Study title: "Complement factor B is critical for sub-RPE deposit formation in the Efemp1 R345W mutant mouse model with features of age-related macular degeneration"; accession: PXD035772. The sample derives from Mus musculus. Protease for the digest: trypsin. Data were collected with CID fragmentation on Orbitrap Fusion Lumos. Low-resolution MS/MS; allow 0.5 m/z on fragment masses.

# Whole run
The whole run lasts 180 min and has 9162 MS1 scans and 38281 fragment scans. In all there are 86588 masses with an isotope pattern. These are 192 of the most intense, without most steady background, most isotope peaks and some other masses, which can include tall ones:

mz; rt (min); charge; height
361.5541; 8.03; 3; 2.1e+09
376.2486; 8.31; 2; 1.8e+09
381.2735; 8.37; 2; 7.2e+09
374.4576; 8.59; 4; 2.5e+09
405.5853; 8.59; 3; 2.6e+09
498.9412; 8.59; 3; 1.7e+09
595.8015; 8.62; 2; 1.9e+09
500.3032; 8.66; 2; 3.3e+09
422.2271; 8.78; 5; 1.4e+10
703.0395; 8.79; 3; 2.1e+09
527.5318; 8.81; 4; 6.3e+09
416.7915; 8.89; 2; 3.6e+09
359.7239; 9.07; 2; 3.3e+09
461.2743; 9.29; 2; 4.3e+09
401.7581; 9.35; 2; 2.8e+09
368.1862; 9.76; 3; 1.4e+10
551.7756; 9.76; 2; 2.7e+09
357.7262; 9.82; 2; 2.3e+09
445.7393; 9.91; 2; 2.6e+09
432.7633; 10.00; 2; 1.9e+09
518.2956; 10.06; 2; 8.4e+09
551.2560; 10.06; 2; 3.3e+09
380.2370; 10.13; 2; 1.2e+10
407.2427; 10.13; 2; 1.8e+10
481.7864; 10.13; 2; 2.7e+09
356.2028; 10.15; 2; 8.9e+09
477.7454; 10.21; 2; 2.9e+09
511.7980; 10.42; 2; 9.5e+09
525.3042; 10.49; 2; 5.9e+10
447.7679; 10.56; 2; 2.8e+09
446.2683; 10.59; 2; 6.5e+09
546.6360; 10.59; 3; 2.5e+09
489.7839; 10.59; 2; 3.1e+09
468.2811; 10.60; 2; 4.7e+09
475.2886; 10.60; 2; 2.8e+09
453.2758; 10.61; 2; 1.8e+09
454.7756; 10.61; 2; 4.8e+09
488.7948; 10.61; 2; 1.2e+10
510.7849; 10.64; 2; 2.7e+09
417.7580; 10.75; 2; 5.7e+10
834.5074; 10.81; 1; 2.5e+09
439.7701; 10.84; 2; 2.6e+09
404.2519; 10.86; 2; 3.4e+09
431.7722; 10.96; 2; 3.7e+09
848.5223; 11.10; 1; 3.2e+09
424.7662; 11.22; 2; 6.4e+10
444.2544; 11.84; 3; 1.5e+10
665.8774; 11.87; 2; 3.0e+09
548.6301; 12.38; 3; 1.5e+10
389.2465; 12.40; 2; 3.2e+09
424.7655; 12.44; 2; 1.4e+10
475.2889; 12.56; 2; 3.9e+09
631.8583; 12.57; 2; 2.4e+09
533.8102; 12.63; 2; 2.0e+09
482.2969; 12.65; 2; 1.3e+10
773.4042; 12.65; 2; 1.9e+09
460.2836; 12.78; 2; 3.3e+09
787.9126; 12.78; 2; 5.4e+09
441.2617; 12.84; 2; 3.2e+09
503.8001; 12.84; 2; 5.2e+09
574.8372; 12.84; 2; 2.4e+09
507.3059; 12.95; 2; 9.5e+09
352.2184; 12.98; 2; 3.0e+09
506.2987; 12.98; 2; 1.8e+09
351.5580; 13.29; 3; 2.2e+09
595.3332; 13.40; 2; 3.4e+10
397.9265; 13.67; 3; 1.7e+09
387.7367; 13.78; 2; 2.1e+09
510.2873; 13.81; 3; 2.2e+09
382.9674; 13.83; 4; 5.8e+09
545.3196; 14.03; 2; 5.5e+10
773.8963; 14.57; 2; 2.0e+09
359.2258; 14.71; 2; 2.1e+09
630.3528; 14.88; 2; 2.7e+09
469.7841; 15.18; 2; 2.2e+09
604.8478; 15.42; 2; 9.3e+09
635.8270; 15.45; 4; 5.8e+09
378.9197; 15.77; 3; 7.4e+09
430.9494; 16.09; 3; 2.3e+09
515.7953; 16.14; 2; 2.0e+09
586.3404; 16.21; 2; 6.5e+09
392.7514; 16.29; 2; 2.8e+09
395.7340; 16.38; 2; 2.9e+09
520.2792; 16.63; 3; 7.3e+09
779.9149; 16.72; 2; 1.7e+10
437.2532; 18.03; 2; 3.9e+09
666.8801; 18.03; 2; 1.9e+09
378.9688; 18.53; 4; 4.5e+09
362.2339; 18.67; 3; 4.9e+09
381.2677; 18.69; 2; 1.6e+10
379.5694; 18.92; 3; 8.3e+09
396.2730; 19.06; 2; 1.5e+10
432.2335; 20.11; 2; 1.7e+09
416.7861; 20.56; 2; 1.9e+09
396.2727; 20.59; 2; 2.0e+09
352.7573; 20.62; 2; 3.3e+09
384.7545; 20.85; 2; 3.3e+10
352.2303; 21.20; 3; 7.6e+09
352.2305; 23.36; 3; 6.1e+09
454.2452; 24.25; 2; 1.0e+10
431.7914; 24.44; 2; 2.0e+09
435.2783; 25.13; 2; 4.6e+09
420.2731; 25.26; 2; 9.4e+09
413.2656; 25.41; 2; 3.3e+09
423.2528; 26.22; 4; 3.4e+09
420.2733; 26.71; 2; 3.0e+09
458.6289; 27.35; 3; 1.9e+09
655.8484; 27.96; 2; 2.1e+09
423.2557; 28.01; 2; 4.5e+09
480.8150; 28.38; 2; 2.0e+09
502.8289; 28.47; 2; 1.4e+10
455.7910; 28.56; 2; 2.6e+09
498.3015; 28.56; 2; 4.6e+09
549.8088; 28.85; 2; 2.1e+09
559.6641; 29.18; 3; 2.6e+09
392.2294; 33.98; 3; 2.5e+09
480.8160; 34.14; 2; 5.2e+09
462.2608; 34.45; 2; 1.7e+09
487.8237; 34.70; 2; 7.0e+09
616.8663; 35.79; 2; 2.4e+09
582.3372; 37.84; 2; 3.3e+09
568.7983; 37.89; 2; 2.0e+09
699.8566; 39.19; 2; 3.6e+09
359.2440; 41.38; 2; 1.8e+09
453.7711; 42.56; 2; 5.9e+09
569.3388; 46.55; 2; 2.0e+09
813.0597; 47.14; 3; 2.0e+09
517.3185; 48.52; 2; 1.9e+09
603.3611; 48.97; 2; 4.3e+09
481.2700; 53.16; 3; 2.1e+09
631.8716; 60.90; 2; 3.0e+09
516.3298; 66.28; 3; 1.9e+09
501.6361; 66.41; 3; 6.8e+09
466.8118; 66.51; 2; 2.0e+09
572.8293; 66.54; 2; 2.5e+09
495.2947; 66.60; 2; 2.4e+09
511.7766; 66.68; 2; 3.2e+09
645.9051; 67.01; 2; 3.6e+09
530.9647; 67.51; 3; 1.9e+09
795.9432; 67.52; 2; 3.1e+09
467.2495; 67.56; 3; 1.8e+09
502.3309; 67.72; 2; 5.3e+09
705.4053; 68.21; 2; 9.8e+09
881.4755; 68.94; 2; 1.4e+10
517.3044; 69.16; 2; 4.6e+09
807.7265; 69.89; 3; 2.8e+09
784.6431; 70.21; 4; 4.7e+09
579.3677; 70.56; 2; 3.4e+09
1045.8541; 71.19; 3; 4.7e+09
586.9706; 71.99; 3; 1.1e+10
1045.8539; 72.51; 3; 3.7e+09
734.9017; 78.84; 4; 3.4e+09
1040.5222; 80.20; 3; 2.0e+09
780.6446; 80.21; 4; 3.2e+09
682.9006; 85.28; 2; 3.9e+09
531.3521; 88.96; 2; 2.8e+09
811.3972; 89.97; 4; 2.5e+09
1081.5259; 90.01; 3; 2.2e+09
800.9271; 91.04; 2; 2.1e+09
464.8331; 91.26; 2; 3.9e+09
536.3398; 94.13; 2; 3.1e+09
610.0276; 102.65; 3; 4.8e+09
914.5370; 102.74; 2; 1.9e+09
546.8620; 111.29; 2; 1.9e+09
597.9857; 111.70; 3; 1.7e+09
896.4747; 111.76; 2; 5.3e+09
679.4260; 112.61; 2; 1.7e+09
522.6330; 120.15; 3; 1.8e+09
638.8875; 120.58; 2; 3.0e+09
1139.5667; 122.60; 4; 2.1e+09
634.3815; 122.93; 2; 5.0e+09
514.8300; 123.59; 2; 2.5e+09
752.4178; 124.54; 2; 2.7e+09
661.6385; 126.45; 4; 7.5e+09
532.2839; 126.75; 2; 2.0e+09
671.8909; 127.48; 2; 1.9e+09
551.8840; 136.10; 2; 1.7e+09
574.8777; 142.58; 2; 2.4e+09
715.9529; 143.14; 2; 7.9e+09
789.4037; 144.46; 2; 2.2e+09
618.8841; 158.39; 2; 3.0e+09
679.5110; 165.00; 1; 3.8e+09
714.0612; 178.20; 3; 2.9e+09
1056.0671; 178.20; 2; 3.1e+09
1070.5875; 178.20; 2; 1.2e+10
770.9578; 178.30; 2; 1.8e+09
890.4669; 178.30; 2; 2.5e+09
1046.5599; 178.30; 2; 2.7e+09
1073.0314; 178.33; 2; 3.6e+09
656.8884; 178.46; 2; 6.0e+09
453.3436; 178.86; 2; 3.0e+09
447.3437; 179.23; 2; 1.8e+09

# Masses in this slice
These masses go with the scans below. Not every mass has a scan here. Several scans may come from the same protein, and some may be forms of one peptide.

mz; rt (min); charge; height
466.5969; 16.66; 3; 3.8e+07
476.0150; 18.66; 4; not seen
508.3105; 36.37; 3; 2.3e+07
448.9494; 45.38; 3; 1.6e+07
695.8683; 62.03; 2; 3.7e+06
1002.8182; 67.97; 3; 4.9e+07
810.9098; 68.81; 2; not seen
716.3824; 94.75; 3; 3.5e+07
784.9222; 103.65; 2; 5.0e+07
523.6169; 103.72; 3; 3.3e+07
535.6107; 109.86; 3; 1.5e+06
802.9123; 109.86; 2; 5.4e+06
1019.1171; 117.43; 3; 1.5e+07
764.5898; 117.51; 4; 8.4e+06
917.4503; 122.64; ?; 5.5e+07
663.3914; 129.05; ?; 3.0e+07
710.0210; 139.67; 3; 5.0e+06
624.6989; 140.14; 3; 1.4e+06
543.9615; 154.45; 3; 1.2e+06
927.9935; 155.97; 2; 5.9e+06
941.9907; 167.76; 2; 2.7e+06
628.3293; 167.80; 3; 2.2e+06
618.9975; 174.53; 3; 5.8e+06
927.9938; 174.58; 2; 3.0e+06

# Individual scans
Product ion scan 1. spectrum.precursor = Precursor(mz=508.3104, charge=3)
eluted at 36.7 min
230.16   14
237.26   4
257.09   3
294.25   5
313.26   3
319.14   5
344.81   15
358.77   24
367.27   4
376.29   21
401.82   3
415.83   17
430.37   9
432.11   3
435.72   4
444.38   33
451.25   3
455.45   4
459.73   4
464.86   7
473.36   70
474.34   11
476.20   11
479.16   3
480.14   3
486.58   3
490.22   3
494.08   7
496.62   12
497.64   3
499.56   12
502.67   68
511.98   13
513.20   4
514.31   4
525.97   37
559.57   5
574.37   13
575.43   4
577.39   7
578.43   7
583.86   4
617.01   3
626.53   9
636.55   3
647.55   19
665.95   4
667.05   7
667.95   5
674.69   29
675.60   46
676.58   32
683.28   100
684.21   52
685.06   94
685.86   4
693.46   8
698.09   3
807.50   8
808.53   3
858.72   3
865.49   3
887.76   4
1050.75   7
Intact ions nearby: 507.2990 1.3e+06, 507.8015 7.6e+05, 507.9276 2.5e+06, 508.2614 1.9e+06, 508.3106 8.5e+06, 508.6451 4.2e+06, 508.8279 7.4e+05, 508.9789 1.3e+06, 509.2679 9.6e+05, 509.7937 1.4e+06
Possible identities:
1. [+229.1629]-K[+229.1629]ENGYPK[+229.1629]: 0.99
Protein: Hemopexin (Hpx, Q91X72)
Peaks accounted for: 376.29 [y1], 473.36 [y2], 636.55 [y3], 693.46 [y4], 807.50 [y5], 358.77 [b2 2+], 415.83 [b3 2+], 444.38 [b4 2+], 1050.75 [b5], 525.97 [b5 2+], 574.37 [b6 2+], 502.67 [prec-H2O 3+], 474.34 [y2 13C], 808.53 [y5 13C]

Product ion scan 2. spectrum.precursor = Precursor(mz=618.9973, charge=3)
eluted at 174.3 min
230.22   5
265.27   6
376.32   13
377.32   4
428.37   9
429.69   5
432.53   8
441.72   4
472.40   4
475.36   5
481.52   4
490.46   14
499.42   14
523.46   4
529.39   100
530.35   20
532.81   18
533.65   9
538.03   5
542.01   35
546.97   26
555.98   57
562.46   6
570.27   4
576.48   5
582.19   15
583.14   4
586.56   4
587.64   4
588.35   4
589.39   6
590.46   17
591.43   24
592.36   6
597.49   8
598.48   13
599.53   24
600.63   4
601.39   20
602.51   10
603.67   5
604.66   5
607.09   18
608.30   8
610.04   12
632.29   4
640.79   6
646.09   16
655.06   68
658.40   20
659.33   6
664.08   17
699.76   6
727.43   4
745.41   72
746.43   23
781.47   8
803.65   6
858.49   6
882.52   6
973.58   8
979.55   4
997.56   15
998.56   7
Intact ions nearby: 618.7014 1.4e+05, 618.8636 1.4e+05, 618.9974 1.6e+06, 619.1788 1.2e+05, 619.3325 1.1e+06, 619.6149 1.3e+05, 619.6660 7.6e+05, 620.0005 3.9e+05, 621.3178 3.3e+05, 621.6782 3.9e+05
Possible identities:
1. [+229.1629]-VVYW[+3.9949]TDISEPSIGR: 0.90
Protein: Nidogen-1 (Nid1, P10493)
Peaks accounted for: 529.39 [y5], 265.27 [y5 2+], 658.40 [y6], 745.41 [y7], 858.49 [y8], 429.69 [y8 2+], 973.58 [y9], 538.03 [y10 2+], 428.37 [b2], 591.43 [b3], 781.47 [b4], 882.52 [b5], 997.56 [b6], 499.42 [b6 2+], 555.98 [b7 2+], 599.53 [b8 2+], 664.08 [b9 2+], 727.43 [y7-H2O], 979.55 [b6-H2O], 546.97 [b7-H2O 2+], 590.46 [b8-H2O 2+], 655.06 [b9-H2O 2+], 530.35 [y5 13C], 592.36 [b3 13C], 659.33 [y6 13C], 746.43 [y7 13C], 998.56 [b6 13C]

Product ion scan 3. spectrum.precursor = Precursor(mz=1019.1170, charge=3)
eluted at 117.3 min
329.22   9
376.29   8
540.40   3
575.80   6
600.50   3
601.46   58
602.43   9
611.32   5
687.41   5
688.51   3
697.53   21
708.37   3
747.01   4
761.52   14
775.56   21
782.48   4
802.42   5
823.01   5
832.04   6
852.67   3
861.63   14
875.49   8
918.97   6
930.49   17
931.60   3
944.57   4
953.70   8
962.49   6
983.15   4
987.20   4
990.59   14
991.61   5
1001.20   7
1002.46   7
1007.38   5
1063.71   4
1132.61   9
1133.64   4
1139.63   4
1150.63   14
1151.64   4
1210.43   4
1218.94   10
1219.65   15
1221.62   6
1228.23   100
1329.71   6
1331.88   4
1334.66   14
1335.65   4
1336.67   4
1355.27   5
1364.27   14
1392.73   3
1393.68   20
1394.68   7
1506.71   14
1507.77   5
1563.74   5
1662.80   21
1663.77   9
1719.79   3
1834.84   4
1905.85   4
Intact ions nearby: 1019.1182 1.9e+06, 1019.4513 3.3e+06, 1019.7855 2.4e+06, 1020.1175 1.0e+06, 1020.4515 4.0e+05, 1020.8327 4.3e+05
Possible identities:
1. [+229.1629]-VPNFDQSDSDGDGVGDAC[+57.0215]DNC[+57.0215]PQK[+229.1629]: 0.99
Protein: Cartilage oligomeric matrix protein (Comp, Q9R0G6)
Peaks accounted for: 376.29 [y1], 601.46 [y3], 761.52 [y4], 875.49 [y5], 990.59 [y6], 1150.63 [y7], 575.80 [y7 2+], 1221.62 [y8], 611.32 [y8 2+], 1336.67 [y9], 1393.68 [y10], 697.53 [y10 2+], 747.01 [y11 2+], 775.56 [y12 2+], 861.63 [y14 2+], 918.97 [y15 2+], 962.49 [y16 2+], 1063.71 [y18 2+], 1364.27 [y23 2+], 329.22 [b1], 540.40 [b3], 687.41 [b4], 802.42 [b5], 930.49 [b6], 1132.61 [b8], 1219.65 [b9], 1334.66 [b10], 1506.71 [b12], 1563.74 [b13], 782.48 [b13 2+], 1662.80 [b14], 832.04 [b14 2+], 1719.79 [b15], 1834.84 [b16], 1905.85 [b17], 1228.23 [b21 2+], 1355.27 [y23-H2O 2+], 823.01 [b14-H2O 2+], 944.57 [b17-H2O 2+], 1218.94 [b21-H2O 2+], 953.70 [b17 2+ or y16-H2O 2+], 602.43 [y3 13C], 931.60 [b6 13C], 991.61 [y6 13C], 1151.64 [y7 13C], 1335.65 [b10 13C], 1394.68 [y10 13C], 1507.77 [b12 13C], 1663.77 [b14 13C]

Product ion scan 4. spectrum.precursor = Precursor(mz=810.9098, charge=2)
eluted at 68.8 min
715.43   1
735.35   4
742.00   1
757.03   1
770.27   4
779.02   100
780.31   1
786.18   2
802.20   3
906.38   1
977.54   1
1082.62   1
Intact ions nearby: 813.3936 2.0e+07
Possible identities:
1. [+229.1629]-NMM[+15.9949]GNIAGANNLR: 0.30
2. [+229.1629]-NM[+15.9949]MGNIAGANNLR: 0.30
3. something else: 0.40
Protein: Plakophilin-1 (Pkp1, P97350), if the peptide is right
Peaks accounted for (best match): 977.54 [b7], 802.20 [prec-H2O 2+]

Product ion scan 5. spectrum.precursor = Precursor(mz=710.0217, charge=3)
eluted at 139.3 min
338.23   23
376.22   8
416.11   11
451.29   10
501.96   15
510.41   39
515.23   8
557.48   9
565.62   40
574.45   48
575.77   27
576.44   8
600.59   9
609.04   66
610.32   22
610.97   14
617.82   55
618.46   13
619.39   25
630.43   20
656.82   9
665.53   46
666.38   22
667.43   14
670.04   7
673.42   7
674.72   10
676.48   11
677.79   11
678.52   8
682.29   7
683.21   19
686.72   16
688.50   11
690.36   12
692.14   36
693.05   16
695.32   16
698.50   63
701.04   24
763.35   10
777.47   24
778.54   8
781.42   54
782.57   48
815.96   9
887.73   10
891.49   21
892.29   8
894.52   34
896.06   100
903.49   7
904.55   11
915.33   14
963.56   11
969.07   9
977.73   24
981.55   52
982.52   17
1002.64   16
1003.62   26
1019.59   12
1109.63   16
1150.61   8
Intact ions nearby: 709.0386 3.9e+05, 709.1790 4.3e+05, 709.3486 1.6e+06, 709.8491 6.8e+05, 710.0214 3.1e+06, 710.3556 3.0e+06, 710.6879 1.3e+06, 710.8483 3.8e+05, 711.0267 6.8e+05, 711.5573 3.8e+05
Possible identities:
1. [+229.1629]-AVDDFNQQSLDTNLYR: 0.99
Protein: Cathelicidin antimicrobial peptide (Camp, P51437)
Peaks accounted for: 338.23 [y2], 451.29 [y3], 666.38 [y5], 781.42 [y6], 894.52 [y7], 981.55 [y8], 1109.63 [y9], 619.39 [y10 2+], 676.48 [y11 2+], 515.23 [b3], 630.43 [b4], 777.47 [b5], 891.49 [b6], 1019.59 [b7], 510.41 [b7 2+], 574.45 [b8 2+], 617.82 [b9 2+], 674.72 [b10 2+], 896.06 [b14 2+], 977.73 [b15 2+], 963.56 [y8-H2O], 565.62 [b8-H2O 2+], 609.04 [b9-H2O 2+], 665.53 [b10-H2O 2+], 778.54 [b5 13C], 982.52 [y8 13C]

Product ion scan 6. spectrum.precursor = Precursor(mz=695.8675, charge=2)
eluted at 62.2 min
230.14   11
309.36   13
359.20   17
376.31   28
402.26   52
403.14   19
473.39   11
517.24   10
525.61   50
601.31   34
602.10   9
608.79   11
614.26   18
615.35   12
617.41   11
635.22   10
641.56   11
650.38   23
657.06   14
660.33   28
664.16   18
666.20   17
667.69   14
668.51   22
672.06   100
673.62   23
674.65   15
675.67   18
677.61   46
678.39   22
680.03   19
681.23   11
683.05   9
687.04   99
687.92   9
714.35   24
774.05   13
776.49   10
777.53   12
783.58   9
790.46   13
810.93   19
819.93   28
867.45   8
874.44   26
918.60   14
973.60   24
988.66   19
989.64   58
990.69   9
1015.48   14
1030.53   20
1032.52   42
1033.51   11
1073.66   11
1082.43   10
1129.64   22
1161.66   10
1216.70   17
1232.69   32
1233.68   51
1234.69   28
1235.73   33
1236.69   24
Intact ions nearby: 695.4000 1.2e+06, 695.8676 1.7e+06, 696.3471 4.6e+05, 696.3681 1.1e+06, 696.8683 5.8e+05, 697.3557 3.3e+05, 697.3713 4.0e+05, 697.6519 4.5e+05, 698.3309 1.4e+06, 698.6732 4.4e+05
Possible identities:
1. [+229.1629]-ENQIC[+57.0215]VGVSR: 0.99
Protein: SH3 and cysteine-rich domain-containing protein 2 (Stac2, Q8R1B0)
Peaks accounted for: 517.24 [y5], 790.46 [y7], 918.60 [y8], 1032.52 [y9], 359.20 [b1], 473.39 [b2], 601.31 [b3], 714.35 [b4], 874.44 [b5], 973.60 [b6], 1030.53 [b7], 1129.64 [b8], 1216.70 [b9], 660.33 [y6-NH3], 1015.48 [y9-NH3], 687.04 [prec-H2O 2+], 1033.51 [y9 13C]

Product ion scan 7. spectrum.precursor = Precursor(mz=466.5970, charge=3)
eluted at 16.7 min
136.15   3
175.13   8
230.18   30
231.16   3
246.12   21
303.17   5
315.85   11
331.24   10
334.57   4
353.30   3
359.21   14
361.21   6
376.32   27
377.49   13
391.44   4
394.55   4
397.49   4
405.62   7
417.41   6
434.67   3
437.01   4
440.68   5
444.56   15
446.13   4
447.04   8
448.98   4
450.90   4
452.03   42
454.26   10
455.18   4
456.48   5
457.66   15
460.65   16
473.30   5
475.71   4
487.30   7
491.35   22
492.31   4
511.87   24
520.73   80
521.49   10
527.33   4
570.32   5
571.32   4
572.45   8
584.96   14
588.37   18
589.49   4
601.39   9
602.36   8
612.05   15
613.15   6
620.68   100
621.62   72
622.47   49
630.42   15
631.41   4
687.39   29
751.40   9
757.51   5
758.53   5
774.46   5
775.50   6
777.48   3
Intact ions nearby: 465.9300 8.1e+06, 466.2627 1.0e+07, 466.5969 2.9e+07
Possible identities:
1. [+229.1629]-EQTYRDK[+229.1629]: 0.99
Protein: 2-hydroxyacyl-CoA lyase 2 (Ilvbl, Q8BU33)
Peaks accounted for: 376.32 [y1], 491.35 [y2], 246.12 [y2 2+], 456.48 [y5 2+], 520.73 [y6 2+], 359.21 [b1], 487.30 [b2], 588.37 [b3], 751.40 [b4], 454.26 [b5 2+], 473.30 [y2-H2O], 630.42 [y3-NH3], 570.32 [b3-H2O], 331.24 [a1], 460.65 [prec-H2O 3+], 136.15 [imm. Y], 492.31 [y2 13C], 589.49 [b3 13C], 631.41 [y3-NH3 13C]

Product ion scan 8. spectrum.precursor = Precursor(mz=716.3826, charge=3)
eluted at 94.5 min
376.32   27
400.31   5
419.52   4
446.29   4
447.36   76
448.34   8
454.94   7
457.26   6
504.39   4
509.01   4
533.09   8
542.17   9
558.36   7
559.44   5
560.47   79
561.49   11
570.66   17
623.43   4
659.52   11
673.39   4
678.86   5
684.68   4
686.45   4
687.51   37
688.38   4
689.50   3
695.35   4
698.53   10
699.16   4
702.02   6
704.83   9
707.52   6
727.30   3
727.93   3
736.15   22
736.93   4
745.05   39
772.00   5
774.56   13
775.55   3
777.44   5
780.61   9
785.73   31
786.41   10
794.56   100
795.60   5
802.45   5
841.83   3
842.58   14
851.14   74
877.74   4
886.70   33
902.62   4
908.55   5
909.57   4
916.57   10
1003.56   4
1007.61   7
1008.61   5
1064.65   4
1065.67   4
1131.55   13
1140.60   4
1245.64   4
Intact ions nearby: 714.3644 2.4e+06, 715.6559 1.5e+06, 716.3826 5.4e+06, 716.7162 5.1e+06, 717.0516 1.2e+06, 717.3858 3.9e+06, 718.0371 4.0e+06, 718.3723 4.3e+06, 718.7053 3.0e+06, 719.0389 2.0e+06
Possible identities:
1. [+229.1629]-NLTEDNSQNQDVIAK[+229.1629]: 0.99
Protein: Ataxin-10 (Atxn10, P28658)
Peaks accounted for: 376.32 [y1], 447.36 [y2], 560.47 [y3], 659.52 [y4], 774.56 [y5], 509.01 [y7 2+], 673.39 [y10 2+], 457.26 [b2], 558.36 [b3], 802.45 [b5], 916.57 [b6], 1003.56 [b7], 1131.55 [b8], 1245.64 [b9], 623.43 [b9 2+], 745.05 [b11 2+], 794.56 [b12 2+], 851.14 [b13 2+], 886.70 [b14 2+], 786.41 [y12-H2O 2+], 736.15 [b11-H2O 2+], 785.73 [b12-H2O 2+], 687.51 [b10 2+ or b4], 448.34 [y2 13C], 561.49 [y3 13C], 775.55 [y5 13C]

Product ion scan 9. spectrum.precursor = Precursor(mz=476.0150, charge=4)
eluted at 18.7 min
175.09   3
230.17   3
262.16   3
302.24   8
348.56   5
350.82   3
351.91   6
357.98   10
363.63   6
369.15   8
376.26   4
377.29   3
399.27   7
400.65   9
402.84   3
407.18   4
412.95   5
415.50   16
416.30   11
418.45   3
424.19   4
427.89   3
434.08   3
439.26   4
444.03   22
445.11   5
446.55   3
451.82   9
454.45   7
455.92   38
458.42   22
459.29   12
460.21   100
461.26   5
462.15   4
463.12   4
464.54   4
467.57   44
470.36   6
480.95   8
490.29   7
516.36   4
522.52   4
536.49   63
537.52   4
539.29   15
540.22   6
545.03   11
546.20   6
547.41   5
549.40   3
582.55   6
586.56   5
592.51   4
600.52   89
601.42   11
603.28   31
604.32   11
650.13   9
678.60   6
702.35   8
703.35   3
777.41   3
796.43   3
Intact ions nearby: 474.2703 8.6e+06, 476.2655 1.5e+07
Possible identities:
1. [+229.1629]-K[+229.1629]LEGGQQVGM[+15.9949]HSR: 0.99
Protein: Serine/threonine-protein kinase Nek9 (Nek9, Q8K1R7)
Peaks accounted for: 175.09 [y1], 262.16 [y2], 399.27 [y3], 603.28 [y5], 702.35 [y6], 444.03 [b4 2+], 536.49 [b6 2+], 600.52 [b7 2+], 650.13 [b8 2+], 415.50 [b3 2+ or y7 2+], 604.32 [y5 13C], 703.35 [y6 13C]

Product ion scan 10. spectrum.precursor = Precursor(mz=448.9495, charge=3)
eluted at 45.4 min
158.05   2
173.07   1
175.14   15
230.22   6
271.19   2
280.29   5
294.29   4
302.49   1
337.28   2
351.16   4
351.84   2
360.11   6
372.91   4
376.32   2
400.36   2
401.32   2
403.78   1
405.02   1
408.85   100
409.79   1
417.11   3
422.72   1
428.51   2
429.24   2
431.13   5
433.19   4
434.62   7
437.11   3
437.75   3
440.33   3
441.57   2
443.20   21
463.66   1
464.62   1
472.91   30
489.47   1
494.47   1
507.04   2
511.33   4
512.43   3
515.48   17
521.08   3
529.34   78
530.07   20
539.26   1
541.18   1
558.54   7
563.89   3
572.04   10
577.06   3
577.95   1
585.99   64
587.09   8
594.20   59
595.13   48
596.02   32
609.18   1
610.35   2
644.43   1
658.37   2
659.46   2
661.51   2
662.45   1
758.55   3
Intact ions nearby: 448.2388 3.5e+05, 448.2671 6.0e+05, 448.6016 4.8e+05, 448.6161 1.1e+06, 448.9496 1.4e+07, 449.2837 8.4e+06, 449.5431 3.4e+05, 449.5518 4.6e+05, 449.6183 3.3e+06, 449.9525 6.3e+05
Possible identities:
1. [+229.1629]-K[+229.1629]NDQLLR: 0.95
Protein: Inositol polyphosphate 5-phosphatase K (Inpp5k, Q8C5L6)
Peaks accounted for: 175.14 [y1], 758.55 [y6], 294.29 [b1 2+], 408.85 [b3 2+], 472.91 [b4 2+], 585.99 [b6 2+], 158.05 [y1-NH3], 529.34 [y4 or b5 2+], 443.20 [prec-H2O 3+]

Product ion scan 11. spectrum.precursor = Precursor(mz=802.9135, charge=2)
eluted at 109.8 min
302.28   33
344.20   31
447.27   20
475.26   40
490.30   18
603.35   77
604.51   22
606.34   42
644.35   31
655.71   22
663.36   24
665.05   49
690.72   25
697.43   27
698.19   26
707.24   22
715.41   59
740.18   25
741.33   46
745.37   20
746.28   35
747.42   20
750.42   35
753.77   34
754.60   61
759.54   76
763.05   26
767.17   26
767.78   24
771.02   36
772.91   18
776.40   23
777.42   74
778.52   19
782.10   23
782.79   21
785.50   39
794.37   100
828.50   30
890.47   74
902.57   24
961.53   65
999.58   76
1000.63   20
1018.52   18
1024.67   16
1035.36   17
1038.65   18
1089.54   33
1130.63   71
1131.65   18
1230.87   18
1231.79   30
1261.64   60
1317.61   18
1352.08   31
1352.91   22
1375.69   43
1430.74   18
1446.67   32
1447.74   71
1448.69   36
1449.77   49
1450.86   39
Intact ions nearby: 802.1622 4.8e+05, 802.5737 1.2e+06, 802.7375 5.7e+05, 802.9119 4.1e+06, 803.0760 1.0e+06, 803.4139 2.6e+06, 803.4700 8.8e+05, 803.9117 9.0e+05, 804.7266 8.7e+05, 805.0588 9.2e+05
Possible identities:
1. [+229.1629]-NMMGNIAGANNLR: 0.99
Protein: Plakophilin-1 (Pkp1, P97350)
Peaks accounted for: 644.35 [y6], 715.41 [y7], 828.50 [y8], 999.58 [y10], 1130.63 [y11], 1261.64 [y12], 344.20 [b1], 475.26 [b2], 606.34 [b3], 663.36 [b4], 777.42 [b5], 890.47 [b6], 961.53 [b7], 1018.52 [b8], 1089.54 [b9], 1317.61 [b11], 1430.74 [b12], 697.43 [y7-H2O], 447.27 [a2], 778.52 [b5 13C], 1000.63 [y10 13C], 1131.65 [y11 13C]

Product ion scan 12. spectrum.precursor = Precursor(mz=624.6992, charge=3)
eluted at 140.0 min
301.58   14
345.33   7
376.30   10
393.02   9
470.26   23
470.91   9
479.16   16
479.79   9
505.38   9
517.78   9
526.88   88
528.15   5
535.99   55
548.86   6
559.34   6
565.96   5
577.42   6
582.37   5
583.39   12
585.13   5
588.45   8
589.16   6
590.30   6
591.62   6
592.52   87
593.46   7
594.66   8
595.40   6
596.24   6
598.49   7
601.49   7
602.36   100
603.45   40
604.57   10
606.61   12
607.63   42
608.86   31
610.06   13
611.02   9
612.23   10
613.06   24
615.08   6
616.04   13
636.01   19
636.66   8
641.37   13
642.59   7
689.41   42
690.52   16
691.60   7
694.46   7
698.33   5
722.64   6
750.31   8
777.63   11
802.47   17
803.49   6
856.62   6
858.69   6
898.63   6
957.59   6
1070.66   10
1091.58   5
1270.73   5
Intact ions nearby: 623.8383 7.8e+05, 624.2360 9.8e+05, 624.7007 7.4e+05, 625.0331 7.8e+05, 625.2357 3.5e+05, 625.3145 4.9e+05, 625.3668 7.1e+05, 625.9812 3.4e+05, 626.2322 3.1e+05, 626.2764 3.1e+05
Possible identities:
1. [+229.1629]-NPSISQTLLSPEK[+229.1629]: 0.99
Protein: Proteasome activator complex subunit 4 (Psme4, Q5SSW2)
Peaks accounted for: 376.30 [y1], 505.38 [y2], 602.36 [y3], 689.41 [y4], 345.33 [y4 2+], 802.47 [y5], 528.15 [b3], 641.37 [b4], 957.59 [b7], 479.16 [b7 2+], 1070.66 [b8], 535.99 [b8 2+], 592.52 [b9 2+], 1270.73 [b10], 636.01 [b10 2+], 470.26 [b7-H2O 2+], 526.88 [b8-H2O 2+], 583.39 [b9-H2O 2+], 603.45 [y3 13C], 690.52 [y4 13C], 803.49 [y5 13C]

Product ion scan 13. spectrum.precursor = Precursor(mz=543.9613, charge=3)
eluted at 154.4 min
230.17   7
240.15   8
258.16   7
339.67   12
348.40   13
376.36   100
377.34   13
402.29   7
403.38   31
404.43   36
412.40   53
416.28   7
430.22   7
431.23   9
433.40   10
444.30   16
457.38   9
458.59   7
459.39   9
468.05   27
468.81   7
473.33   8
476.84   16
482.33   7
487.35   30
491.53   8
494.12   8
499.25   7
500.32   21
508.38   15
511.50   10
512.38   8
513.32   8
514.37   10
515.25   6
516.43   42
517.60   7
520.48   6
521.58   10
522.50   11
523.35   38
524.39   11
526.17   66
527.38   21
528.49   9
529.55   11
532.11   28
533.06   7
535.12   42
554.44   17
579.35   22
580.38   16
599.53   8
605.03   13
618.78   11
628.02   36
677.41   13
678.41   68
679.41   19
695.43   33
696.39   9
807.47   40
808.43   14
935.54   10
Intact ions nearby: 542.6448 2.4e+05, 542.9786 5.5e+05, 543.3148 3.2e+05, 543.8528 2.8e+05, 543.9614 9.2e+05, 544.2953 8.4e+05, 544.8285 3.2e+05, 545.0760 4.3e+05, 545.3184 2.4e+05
Possible identities:
1. [+229.1629]-MFAVEQDGFK[+229.1629]: 0.99
Protein: Nidogen-1 (Nid1, P10493)
Peaks accounted for: 376.36 [y1], 523.35 [y2], 580.38 [y3], 695.43 [y4], 348.40 [y4 2+], 412.40 [y5 2+], 476.84 [y6 2+], 508.38 [b2], 579.35 [b3], 678.41 [b4], 807.47 [b5], 404.43 [b5 2+], 935.54 [b6], 554.44 [b8 2+], 628.02 [b9 2+], 677.41 [y4-H2O], 459.39 [b6-H2O 2+], 526.17 [y7 2+ or b7 2+], 377.34 [y1 13C], 524.39 [y2 13C], 679.41 [b4 13C], 696.39 [y4 13C], 808.43 [b5 13C]

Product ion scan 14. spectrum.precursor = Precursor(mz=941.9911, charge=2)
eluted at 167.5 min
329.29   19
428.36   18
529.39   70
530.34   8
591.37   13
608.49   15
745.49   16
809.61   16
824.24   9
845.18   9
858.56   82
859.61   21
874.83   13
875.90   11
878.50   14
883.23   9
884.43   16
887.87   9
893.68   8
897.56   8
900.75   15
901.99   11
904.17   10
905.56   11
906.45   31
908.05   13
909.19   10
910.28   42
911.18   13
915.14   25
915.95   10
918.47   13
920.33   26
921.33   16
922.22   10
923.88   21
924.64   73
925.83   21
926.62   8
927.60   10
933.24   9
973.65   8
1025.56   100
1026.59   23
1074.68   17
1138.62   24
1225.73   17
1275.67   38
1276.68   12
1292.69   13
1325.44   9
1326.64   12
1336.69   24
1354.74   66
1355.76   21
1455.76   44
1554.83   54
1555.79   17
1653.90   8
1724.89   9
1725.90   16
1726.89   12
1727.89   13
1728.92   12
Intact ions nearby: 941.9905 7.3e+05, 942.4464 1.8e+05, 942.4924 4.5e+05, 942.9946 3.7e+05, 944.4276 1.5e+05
Compared with scan 2, this peptide measures about 28.00 Da heavier. Shared peaks include scan 2's b2, b3, y5, y7, y8 and y9. Shifted by that mass: that scan's b4 to 809.61, b6 to 1025.56.
Possible identities:
1. [+229.1629]-VVYW[+31.9898]TDISEPSIGR: 0.90
Protein: Nidogen-1 (Nid1, P10493)
Peaks accounted for: 529.39 [y5], 745.49 [y7], 858.56 [y8], 973.65 [y9], 1074.68 [y10], 1292.69 [y11], 1455.76 [y12], 1554.83 [y13], 329.29 [b1], 428.36 [b2], 591.37 [b3], 809.61 [b4], 1025.56 [b6], 1138.62 [b7], 1225.73 [b8], 1354.74 [b9], 1275.67 [y11-NH3], 1336.69 [b9-H2O], 933.24 [prec-H2O 2+], 530.34 [y5 13C], 859.61 [y8 13C], 1026.59 [b6 13C], 1276.68 [y11-NH3 13C], 1355.76 [b9 13C], 1555.79 [y13 13C]

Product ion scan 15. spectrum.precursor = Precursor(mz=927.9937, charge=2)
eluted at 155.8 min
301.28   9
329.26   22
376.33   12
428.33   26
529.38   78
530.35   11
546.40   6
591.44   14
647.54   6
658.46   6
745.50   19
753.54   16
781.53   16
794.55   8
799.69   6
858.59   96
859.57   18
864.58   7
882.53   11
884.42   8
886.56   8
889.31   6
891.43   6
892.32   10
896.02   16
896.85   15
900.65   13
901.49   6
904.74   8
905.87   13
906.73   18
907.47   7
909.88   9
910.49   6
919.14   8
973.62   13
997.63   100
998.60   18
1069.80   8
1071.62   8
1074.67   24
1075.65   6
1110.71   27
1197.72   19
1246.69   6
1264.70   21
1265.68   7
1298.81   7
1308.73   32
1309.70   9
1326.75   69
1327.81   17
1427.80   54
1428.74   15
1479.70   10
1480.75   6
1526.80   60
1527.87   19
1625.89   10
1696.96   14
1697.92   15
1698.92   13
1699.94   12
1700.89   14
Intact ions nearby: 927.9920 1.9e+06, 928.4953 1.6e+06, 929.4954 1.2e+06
The same neutral mass as scan 2, at another charge, but 19 min earlier. Shared peaks include that scan's b4, b5, b6, y5, y6, y7, y8 and y9.
Possible identities:
1. [+229.1629]-VVYW[+3.9949]TDISEPSIGR: 0.90
Protein: Nidogen-1 (Nid1, P10493)
Peaks accounted for: 529.38 [y5], 658.46 [y6], 745.50 [y7], 858.59 [y8], 973.62 [y9], 1074.67 [y10], 1264.70 [y11], 1427.80 [y12], 1526.80 [y13], 329.26 [b1], 428.33 [b2], 591.44 [b3], 781.53 [b4], 882.53 [b5], 997.63 [b6], 1110.71 [b7], 1197.72 [b8], 1326.75 [b9], 1246.69 [y11-H2O], 864.58 [b5-H2O], 1308.73 [b9-H2O], 301.28 [a1], 753.54 [a4], 1298.81 [a9], 919.14 [prec-H2O 2+], 530.35 [y5 13C], 859.57 [y8 13C], 998.60 [b6 13C], 1075.65 [y10 13C], 1265.68 [y11 13C], 1309.70 [b9-H2O 13C], 1327.81 [b9 13C], 1428.74 [y12 13C], 1527.87 [y13 13C]

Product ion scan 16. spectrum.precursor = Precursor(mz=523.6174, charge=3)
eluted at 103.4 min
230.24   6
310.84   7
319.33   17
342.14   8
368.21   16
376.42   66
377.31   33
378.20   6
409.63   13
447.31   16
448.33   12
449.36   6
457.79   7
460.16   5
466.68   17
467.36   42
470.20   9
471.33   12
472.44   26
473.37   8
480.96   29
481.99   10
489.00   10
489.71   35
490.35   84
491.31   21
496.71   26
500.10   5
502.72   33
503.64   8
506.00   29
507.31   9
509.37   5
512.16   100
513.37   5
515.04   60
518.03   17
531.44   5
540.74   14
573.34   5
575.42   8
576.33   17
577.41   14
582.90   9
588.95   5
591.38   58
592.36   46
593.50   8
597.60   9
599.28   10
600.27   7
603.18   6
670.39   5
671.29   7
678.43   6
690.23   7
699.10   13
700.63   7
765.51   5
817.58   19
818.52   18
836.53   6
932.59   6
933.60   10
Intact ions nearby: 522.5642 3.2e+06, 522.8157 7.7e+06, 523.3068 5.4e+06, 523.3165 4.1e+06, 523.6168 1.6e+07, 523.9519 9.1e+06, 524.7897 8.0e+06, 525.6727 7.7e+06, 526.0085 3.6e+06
Possible identities:
1. [+229.1629]-FITPEDM[+15.9949]NK[+229.1629]: 0.99
Protein: Heat shock 70 kDa protein 4L (Hspa4l, P48722)
Peaks accounted for: 376.42 [y1], 319.33 [y3 2+], 489.71 [y6 2+], 591.38 [b3], 817.58 [b5], 409.63 [b5 2+], 932.59 [b6], 466.68 [b6 2+], 597.60 [b8 2+], 480.96 [y6-H2O 2+], 573.34 [b3-H2O], 457.79 [b6-H2O 2+], 472.44 [b2-H2O or y2-H2O], 490.35 [y2 or b2], 540.74 [y7 2+ or b7 2+], 518.03 [prec-H2O 3+]

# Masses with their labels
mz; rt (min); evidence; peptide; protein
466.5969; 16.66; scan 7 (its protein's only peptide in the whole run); [+229.1629]-EQTYRDK[+229.1629]; Ilvbl (rests on one peptide)
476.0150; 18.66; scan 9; [+229.1629]-K[+229.1629]LEGGQQVGM[+15.9949]HSR; Nek9
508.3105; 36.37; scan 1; [+229.1629]-K[+229.1629]ENGYPK[+229.1629]; Hpx
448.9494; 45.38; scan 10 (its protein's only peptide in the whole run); [+229.1629]-K[+229.1629]NDQLLR; Inpp5k (rests on one peptide)
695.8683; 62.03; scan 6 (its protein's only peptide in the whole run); [+229.1629]-ENQIC[+57.0215]VGVSR; Stac2 (rests on one peptide)
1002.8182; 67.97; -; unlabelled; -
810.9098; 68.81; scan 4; [+229.1629]-NMM[+15.9949]GNIAGANNLR (only a guess); Pkp1, if the peptide is right
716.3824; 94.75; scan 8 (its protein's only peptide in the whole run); [+229.1629]-NLTEDNSQNQDVIAK[+229.1629]; Atxn10 (rests on one peptide)
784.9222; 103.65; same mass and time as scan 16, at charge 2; [+229.1629]-FITPEDM[+15.9949]NK[+229.1629]; Hspa4l
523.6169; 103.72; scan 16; [+229.1629]-FITPEDM[+15.9949]NK[+229.1629]; Hspa4l
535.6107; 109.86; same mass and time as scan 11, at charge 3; [+229.1629]-NMMGNIAGANNLR; Pkp1
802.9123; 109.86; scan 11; [+229.1629]-NMMGNIAGANNLR; Pkp1
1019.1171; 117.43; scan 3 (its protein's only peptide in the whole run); [+229.1629]-VPNFDQSDSDGDGVGDAC[+57.0215]DNC[+57.0215]PQK[+229.1629]; Comp (rests on one peptide)
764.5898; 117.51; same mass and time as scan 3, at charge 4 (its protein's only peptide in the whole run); [+229.1629]-VPNFDQSDSDGDGVGDAC[+57.0215]DNC[+57.0215]PQK[+229.1629]; Comp (rests on one peptide)
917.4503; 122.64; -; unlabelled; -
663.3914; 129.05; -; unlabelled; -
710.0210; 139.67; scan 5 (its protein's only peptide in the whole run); [+229.1629]-AVDDFNQQSLDTNLYR; Camp (rests on one peptide)
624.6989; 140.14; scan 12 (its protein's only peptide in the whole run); [+229.1629]-NPSISQTLLSPEK[+229.1629]; Psme4 (rests on one peptide)
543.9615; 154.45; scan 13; [+229.1629]-MFAVEQDGFK[+229.1629]; Nid1
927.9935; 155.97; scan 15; [+229.1629]-VVYW[+3.9949]TDISEPSIGR; Nid1
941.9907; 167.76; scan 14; [+229.1629]-VVYW[+31.9898]TDISEPSIGR; Nid1
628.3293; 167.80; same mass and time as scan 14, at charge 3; [+229.1629]-VVYW[+31.9898]TDISEPSIGR; Nid1
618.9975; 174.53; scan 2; [+229.1629]-VVYW[+3.9949]TDISEPSIGR; Nid1
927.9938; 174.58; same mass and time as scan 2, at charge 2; [+229.1629]-VVYW[+3.9949]TDISEPSIGR; Nid1

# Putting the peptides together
- Scans 2, 13, 14 and 15: 2 peptides of Nidogen-1 (Nid1, P10493). These scans cover residues 495-504 and 989-1002 of its 1245 residues.